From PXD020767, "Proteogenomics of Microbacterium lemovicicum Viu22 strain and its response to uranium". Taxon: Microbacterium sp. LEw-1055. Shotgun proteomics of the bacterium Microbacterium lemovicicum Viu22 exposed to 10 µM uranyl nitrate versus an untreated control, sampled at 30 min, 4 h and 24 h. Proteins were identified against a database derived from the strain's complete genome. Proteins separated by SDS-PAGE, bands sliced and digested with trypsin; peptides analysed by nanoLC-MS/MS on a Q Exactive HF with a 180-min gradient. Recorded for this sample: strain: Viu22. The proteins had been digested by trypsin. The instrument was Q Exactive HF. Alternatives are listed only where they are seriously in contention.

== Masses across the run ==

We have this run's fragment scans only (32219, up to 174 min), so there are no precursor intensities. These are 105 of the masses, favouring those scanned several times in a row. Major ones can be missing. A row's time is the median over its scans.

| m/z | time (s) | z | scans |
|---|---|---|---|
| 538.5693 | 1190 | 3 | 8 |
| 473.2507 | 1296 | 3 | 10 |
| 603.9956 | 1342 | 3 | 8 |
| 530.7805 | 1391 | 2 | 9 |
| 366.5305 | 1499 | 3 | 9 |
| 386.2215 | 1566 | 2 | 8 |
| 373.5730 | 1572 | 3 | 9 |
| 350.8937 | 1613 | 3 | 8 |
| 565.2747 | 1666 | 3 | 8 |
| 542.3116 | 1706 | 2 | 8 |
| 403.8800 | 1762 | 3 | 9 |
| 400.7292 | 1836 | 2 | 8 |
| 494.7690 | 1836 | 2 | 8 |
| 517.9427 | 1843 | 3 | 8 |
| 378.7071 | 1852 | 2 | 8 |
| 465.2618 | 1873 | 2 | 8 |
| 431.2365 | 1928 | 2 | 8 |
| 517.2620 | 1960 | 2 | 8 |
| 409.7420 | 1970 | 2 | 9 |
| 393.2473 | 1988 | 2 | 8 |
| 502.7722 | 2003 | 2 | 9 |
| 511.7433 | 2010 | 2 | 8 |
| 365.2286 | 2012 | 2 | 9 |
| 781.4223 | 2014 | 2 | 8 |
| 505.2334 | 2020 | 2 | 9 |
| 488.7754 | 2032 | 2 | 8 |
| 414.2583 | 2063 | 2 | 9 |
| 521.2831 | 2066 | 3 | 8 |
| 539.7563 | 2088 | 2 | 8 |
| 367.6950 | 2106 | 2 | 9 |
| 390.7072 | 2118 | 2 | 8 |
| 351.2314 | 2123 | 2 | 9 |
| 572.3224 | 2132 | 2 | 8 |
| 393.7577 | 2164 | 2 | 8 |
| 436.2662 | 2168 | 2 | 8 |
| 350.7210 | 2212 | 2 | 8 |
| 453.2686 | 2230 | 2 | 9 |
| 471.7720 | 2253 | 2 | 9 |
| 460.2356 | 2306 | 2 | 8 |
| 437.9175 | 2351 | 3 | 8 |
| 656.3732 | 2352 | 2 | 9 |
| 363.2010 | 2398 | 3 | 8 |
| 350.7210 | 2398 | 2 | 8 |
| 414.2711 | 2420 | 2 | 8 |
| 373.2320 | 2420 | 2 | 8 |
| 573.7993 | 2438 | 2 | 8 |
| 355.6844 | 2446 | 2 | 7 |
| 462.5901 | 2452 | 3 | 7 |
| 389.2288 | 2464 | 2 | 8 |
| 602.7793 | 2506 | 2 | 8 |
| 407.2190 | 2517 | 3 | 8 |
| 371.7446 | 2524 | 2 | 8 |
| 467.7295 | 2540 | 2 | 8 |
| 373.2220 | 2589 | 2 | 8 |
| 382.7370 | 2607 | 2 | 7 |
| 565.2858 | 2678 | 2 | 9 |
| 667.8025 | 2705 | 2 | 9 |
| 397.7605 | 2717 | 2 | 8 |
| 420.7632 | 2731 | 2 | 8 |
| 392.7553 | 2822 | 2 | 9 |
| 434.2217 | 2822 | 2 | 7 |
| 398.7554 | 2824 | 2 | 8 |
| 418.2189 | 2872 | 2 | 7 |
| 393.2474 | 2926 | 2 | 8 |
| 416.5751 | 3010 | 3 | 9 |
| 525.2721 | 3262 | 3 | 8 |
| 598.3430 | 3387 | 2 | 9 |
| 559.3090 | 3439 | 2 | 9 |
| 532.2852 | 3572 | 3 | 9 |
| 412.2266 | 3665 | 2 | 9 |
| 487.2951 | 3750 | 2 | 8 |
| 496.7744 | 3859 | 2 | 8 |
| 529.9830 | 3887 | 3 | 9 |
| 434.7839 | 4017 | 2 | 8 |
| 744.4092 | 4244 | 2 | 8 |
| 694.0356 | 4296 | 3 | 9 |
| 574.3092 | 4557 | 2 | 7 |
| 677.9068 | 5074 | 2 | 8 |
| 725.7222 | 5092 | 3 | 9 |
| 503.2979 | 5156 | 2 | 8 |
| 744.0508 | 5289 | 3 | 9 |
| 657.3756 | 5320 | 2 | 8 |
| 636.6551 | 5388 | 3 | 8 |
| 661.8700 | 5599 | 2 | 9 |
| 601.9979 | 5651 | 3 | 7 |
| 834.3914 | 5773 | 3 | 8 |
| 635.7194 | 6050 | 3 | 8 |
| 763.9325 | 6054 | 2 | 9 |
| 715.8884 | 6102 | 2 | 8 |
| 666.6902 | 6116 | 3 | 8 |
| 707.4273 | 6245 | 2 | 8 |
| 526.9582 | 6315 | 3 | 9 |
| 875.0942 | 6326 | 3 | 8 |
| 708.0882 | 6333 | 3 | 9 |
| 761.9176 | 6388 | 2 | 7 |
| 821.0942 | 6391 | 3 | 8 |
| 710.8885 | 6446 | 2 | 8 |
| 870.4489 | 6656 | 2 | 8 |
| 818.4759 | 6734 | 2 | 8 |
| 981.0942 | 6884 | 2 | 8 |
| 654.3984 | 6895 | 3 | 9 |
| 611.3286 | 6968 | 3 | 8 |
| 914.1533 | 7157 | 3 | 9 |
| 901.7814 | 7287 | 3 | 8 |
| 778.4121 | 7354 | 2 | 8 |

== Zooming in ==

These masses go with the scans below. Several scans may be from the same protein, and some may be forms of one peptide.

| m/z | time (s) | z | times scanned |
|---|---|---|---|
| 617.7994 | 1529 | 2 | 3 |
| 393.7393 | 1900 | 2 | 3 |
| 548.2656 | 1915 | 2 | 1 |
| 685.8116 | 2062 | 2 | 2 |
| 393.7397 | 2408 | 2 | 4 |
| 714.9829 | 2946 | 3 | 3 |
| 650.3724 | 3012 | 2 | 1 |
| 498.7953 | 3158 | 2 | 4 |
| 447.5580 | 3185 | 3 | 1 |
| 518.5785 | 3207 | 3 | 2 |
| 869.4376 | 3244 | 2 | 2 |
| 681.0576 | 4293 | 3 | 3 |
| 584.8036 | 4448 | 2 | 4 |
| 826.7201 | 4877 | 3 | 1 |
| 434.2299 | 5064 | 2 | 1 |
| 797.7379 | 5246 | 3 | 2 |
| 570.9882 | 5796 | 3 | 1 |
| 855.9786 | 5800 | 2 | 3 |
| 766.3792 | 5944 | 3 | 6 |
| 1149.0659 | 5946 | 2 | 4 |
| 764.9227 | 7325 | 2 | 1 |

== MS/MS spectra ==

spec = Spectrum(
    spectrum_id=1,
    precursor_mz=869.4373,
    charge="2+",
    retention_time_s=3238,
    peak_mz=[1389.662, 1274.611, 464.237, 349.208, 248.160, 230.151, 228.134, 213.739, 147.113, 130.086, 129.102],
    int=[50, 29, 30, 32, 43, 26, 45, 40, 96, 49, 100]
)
Potential peptides:
#1 VQSIADREIFDDTTK | 90%
From: Succinate dehydrogenase iron-sulfur subunit (NMQ05_06185, A0ACD4B9V7, Microbacterium maritypicum)
Annotated peaks:
129.102 y1-H2O
130.086 y1-NH3
147.113 y1
228.134 b2
230.151 y2-H2O
248.160 y2
349.208 y3
464.237 y4
1389.662 b12

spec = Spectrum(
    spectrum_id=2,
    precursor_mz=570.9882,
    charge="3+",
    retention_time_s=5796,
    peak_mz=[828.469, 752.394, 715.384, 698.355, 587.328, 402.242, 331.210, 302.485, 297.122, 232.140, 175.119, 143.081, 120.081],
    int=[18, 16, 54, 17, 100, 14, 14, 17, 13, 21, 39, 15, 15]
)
Potential peptides:
#1 AATGLDLGAIIQGQAVGR | 90%
Annotated peaks:
143.081 b2
175.119 y1
232.140 y2
331.210 y3
402.242 y4
587.328 y6
698.355 y7-NH3
715.384 y7
752.394 b9-H2O
828.469 y8

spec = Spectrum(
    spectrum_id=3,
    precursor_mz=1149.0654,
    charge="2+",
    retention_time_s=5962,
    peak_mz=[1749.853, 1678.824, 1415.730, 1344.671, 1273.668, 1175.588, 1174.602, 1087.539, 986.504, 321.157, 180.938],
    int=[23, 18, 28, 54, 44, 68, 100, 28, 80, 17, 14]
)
Potential peptides:
#1 VAGGYTAFDAAVSTPELMGQVGR | 90%
Annotated peaks:
986.504 y9
1087.539 y10
1174.602 y11
1273.668 y12
1344.671 y13
1415.730 y14

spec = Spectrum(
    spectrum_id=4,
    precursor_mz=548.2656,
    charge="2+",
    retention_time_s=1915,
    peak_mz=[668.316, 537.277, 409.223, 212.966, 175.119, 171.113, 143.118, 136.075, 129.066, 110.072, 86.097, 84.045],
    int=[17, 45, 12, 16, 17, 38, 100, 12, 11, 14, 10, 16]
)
Potential peptides:
#1 AVEQMGAAYR | 99%
Annotated peaks:
84.045 imm E-H2O
129.066 int GA
136.075 imm Y
143.118 a2
171.113 b2
175.119 y1
409.223 y3
537.277 y5
668.316 y6

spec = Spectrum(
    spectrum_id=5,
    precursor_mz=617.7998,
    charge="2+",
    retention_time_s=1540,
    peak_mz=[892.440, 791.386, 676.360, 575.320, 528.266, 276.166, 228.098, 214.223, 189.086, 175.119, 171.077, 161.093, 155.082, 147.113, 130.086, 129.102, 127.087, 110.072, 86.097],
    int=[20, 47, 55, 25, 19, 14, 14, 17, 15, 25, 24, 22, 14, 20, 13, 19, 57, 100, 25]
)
Potential peptides:
#1 TSGPTDTGEITR | 99%
From: Peptide methionine sulfoxide reductase MsrA (msrA, A0A147F142, Microbacterium testaceum)
Annotated peaks:
86.097 imm L/I
127.087 int GP-CO
155.082 int GP
161.093 a2
171.077 b2-H2O
175.119 y1
189.086 b2
228.098 b3-H2O
276.166 y2
575.320 y5
676.360 y6
791.386 y7
892.440 y8

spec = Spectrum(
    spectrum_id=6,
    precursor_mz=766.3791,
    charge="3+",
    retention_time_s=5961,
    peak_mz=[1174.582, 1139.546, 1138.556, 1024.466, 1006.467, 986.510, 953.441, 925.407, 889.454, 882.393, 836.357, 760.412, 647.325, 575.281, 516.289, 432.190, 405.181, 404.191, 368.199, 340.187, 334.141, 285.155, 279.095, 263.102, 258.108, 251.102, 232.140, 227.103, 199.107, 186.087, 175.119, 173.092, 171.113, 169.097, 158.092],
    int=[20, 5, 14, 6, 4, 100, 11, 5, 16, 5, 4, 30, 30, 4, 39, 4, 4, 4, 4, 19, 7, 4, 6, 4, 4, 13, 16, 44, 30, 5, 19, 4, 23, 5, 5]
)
Potential peptides:
#1 VAGGYTAFDAAVSTPELMGQVGR | 99%
Annotated peaks:
158.092 y1-NH3
171.113 b2
173.092 int TA
175.119 y1
186.087 int GQ
199.107 int TP
227.103 int PE
232.140 y2
258.108 int DAA
263.102 int FD
285.155 b4
334.141 int AFD
340.187 int PEL
516.289 y5
647.325 y6
760.412 y7
882.393 b9
889.454 y8
953.441 b10
986.510 y9
1006.467 b11-H2O
1024.466 b11
1174.582 y11

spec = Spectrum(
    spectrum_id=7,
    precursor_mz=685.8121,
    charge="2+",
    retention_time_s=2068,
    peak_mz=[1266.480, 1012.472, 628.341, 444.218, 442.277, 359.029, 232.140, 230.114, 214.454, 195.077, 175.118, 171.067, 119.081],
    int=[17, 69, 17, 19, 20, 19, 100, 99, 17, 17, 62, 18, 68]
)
Potential peptides:
#1 TQEPGDDLAPDGR | 99%
Annotated peaks:
175.118 y1
230.114 b2
232.140 y2
444.218 y4
628.341 y6
1012.472 y10

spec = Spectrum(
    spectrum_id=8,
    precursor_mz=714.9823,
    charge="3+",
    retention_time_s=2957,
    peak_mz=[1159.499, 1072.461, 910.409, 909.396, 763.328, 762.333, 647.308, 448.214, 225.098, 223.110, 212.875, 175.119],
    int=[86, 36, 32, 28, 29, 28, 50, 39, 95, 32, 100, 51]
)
Potential peptides:
#1 SHSEASGQSLSYFDQASGER | 90%
Annotated peaks:
175.119 y1
225.098 b2
448.214 y4
647.308 y6
762.333 y7
909.396 y8
1072.461 y9
1159.499 y10

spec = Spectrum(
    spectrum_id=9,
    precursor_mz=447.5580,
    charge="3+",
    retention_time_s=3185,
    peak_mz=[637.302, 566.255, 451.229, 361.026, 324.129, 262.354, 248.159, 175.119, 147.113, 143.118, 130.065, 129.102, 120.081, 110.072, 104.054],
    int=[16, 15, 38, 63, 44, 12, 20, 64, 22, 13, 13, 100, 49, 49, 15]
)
Potential peptides:
#1 EGHPAVLADFER | 90%
Annotated peaks:
110.072 imm H
120.081 imm F
175.119 y1
324.129 b3
451.229 y3
566.255 y4

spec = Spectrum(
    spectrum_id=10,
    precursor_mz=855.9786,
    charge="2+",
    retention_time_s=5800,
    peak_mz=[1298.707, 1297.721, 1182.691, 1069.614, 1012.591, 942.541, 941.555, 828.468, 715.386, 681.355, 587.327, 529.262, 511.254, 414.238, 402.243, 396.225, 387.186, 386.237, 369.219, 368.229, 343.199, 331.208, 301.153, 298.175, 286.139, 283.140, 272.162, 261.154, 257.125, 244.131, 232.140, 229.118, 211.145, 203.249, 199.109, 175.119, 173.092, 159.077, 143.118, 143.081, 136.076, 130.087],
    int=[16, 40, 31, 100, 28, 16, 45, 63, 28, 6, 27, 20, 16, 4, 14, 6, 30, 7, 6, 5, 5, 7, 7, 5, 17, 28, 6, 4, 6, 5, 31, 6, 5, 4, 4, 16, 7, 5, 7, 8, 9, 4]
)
The same neutral mass as scan 2, in a different charge state and at about the same time. The peaks in common include scan 2's b2, y1, y2, y3, y4, y6, y7 and y8.
Potential peptides:
#1 AATGLDLGAIIQGQAVGR | 99%
Annotated peaks:
143.081 b2
159.077 int TG
173.092 int AT
175.119 y1
229.118 int LD
232.140 y2
244.131 b3
257.125 int GQA
272.162 int TGL
283.140 b4-H2O
286.139 int GLD
301.153 b4
331.208 y3
343.199 int ATGL
387.186 int TGLD
396.225 b5-H2O
402.243 y4
414.238 b5
511.254 b6-H2O
529.262 b6
587.327 y6
681.355 b8-H2O
715.386 y7
828.468 y8
941.555 y9
1012.591 y10
1069.614 y11
1182.691 y12
1297.721 y13

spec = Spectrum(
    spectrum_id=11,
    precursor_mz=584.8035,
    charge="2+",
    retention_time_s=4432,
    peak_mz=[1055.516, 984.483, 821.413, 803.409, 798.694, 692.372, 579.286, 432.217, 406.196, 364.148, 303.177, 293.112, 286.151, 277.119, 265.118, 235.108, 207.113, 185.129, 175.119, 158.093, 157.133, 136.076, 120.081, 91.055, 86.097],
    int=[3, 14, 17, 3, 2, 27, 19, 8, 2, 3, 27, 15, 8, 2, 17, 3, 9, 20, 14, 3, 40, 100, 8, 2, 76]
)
Potential peptides:
#1 LAYELFEQR | 99%
Annotated peaks:
86.097 imm L/I
120.081 imm F
136.076 imm Y
157.133 a2
158.093 y1-NH3
175.119 y1
185.129 b2
207.113 int AY-CO
235.108 int AY
265.118 int YE-CO
277.119 int FE
286.151 y2-NH3
293.112 int YE
303.177 y2
364.148 int AYE
406.196 int YEL
432.217 y3
579.286 y4
692.372 y5
803.409 y6-H2O
821.413 y6
984.483 y7
1055.516 y8

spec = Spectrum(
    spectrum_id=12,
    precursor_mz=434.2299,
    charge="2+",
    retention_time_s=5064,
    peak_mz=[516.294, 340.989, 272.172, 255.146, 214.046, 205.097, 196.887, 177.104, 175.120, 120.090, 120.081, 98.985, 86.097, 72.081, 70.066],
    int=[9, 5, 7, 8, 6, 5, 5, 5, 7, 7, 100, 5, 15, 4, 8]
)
Potential peptides:
#1 FGFPFPR | 99%
Annotated peaks:
70.066 imm P
120.081 imm F
175.120 y1
177.104 a2
205.097 b2
255.146 y2-NH3
272.172 y2
516.294 y4

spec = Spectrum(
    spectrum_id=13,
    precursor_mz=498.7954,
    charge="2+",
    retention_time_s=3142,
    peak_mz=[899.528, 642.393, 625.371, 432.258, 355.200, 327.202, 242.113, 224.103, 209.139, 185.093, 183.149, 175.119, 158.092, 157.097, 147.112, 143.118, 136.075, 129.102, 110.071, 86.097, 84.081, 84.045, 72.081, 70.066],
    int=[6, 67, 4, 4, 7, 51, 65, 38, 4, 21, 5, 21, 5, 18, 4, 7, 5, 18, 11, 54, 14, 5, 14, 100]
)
Potential peptides: no peptide assigned

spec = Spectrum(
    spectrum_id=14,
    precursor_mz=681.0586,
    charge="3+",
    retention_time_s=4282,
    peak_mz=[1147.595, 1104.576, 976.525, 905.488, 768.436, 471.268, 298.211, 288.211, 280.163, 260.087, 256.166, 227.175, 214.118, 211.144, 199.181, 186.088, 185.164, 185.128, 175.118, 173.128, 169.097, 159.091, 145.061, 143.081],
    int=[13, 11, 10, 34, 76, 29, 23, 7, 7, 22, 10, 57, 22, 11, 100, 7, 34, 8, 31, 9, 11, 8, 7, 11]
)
Potential peptides:
#1 LLAAASPLSIQAHPSIPQAR | 90%
Annotated peaks:
143.081 int AA
175.118 y1
185.128 int LA
199.181 a2
211.144 int PL
214.118 int AAA
227.175 b2
256.166 int LAA
298.211 b3
471.268 y4
768.436 y7
905.488 y8
976.525 y9
1104.576 y10

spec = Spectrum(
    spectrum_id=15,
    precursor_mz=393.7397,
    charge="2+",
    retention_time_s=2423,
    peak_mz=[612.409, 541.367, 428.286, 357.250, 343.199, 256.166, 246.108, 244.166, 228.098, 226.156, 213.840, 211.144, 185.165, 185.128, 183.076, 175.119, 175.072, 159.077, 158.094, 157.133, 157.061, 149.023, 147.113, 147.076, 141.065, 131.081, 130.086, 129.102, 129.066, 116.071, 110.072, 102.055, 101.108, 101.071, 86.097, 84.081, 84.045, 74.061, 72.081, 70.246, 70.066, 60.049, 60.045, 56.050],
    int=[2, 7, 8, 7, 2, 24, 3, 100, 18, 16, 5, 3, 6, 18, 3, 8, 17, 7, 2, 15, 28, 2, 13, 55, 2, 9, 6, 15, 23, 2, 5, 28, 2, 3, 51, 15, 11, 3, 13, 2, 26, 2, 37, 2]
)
Potential peptides:
#1 SSALALPK | 99%
Annotated peaks:
60.045 a1
70.066 imm P
84.081 imm K-NH3
86.097 imm L/I
101.108 imm K
129.102 y1-H2O
130.086 y1-NH3
131.081 int SA-CO
141.065 int SA-H2O
147.076 a2
147.113 y1
157.061 b2-H2O
157.133 int AL-CO
159.077 int SA
175.072 b2
185.128 int AL
211.144 int LP
226.156 y2-H2O
228.098 b3-H2O
244.166 y2
246.108 b3
256.166 int ALA
343.199 int SALA
357.250 y3
428.286 y4
541.367 y5
612.409 y6

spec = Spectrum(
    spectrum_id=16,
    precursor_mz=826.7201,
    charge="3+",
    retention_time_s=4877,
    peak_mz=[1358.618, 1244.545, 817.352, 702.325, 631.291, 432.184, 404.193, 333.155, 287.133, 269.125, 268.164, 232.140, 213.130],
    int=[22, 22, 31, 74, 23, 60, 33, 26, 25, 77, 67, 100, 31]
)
Potential peptides:
#1 AGGTYPAVFNAANEQAVDAFHDGR | 90%
Annotated peaks:
232.140 y2
268.164 int PAV
269.125 b4-H2O
287.133 b4
333.155 int FNA
404.193 int FNAA
432.184 b5-H2O
631.291 y5
702.325 y6
817.352 y7
1244.545 y11
1358.618 y12

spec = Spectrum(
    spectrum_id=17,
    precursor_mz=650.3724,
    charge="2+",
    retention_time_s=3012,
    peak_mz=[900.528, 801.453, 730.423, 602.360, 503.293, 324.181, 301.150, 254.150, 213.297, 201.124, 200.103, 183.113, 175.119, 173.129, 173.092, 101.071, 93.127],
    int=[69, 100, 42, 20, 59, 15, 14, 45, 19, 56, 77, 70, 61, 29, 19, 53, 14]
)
Potential peptides:
#1 VTAQVAQVGASLR | 99%
Annotated peaks:
101.071 imm Q
173.092 int TA
173.129 a2
175.119 y1
183.113 b2-H2O
200.103 int AQ
201.124 b2
254.150 b3-H2O
301.150 int TAQ
503.293 y5
602.360 y6
730.423 y7
801.453 y8
900.528 y9

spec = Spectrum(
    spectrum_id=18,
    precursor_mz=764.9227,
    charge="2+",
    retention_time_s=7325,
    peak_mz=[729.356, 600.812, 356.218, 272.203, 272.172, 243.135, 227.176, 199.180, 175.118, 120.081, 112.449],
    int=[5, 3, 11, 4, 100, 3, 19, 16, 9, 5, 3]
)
Potential peptides:
#1 LLELFALVGDADPR | 90%
Annotated peaks:
120.081 imm F
175.118 y1
199.180 a2
227.176 b2
243.135 int LE
272.172 y2
356.218 b3
729.356 y7

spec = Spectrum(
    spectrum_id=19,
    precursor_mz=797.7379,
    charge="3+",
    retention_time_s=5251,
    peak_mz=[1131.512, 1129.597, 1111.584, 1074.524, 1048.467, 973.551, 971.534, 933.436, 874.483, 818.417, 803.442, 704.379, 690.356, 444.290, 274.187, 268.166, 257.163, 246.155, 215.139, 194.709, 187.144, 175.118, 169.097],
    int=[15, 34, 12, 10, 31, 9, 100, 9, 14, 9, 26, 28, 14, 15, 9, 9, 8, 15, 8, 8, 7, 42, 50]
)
Potential peptides:
#1 YRDALAAGDDTLGTPAVMEAVVR | 99%
Annotated peaks:
169.097 int PA
175.118 y1
187.144 int TL-CO
215.139 int TL
257.163 y2-NH3
268.166 int PAV
274.187 y2
444.290 y4
690.356 b6
704.379 y6
803.442 y7
818.417 b8
874.483 y8
933.436 b9
971.534 y9
1048.467 b10
1111.584 y11-H2O
1129.597 y11
1131.512 b11-H2O

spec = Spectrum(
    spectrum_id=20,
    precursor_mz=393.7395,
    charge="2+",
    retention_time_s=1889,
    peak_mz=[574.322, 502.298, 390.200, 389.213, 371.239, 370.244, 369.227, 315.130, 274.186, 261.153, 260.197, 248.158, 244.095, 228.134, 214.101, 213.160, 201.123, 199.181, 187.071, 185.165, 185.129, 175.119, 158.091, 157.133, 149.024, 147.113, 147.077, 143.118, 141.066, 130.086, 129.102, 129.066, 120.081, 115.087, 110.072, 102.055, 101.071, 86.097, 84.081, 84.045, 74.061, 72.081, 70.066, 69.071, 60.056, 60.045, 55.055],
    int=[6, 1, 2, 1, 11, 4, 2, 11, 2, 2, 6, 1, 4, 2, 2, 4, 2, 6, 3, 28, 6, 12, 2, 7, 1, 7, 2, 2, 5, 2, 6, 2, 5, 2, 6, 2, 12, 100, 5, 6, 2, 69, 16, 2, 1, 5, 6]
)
Potential peptides: no confident match

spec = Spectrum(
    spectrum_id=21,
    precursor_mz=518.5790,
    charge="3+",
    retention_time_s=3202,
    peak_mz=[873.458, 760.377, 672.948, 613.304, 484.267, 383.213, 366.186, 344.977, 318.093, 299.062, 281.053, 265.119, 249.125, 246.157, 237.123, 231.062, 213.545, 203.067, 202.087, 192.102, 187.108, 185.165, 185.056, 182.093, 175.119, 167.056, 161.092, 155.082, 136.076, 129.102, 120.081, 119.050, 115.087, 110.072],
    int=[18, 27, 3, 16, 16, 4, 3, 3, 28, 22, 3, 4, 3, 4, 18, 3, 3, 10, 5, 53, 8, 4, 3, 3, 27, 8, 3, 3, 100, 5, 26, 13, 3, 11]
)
Potential peptides:
#1 YTSDDVLFETHAR | 99%
Annotated peaks:
110.072 imm H
120.081 imm F
136.076 imm Y
175.119 y1
185.056 int SD-H2O
203.067 int SD
231.062 int DD
237.123 a2
246.157 y2
265.119 b2
318.093 int SDD
366.186 y3-NH3
383.213 y3
484.267 y4
613.304 y5
760.377 y6
873.458 y7

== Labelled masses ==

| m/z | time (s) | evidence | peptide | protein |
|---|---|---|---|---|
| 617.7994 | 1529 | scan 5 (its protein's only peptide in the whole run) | TSGPTDTGEITR | msrA (rests on one peptide) |
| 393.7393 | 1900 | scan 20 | no label | - |
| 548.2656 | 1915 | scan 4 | AVEQMGAAYR | - |
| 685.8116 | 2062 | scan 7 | TQEPGDDLAPDGR | - |
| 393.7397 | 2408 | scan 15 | SSALALPK | - |
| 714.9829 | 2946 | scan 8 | SHSEASGQSLSYFDQASGER | - |
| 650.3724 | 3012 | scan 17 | VTAQVAQVGASLR | - |
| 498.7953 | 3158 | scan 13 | no label | - |
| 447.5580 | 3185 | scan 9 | EGHPAVLADFER | - |
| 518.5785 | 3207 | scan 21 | YTSDDVLFETHAR | - |
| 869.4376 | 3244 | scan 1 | VQSIADREIFDDTTK | Succinate dehydrogenase iron-sulfur subunit (A0ACD4B9V7) |
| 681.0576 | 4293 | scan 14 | LLAAASPLSIQAHPSIPQAR | - |
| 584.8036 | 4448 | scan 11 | LAYELFEQR | - |
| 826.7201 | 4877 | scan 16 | AGGTYPAVFNAANEQAVDAFHDGR | - |
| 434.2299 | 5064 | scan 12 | FGFPFPR | - |
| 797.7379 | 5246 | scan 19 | YRDALAAGDDTLGTPAVMEAVVR | - |
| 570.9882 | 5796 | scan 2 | AATGLDLGAIIQGQAVGR | - |
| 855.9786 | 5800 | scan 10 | AATGLDLGAIIQGQAVGR | - |
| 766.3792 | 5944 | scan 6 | VAGGYTAFDAAVSTPELMGQVGR | - |
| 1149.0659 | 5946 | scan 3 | VAGGYTAFDAAVSTPELMGQVGR | - |
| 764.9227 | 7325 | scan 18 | LLELFALVGDADPR | - |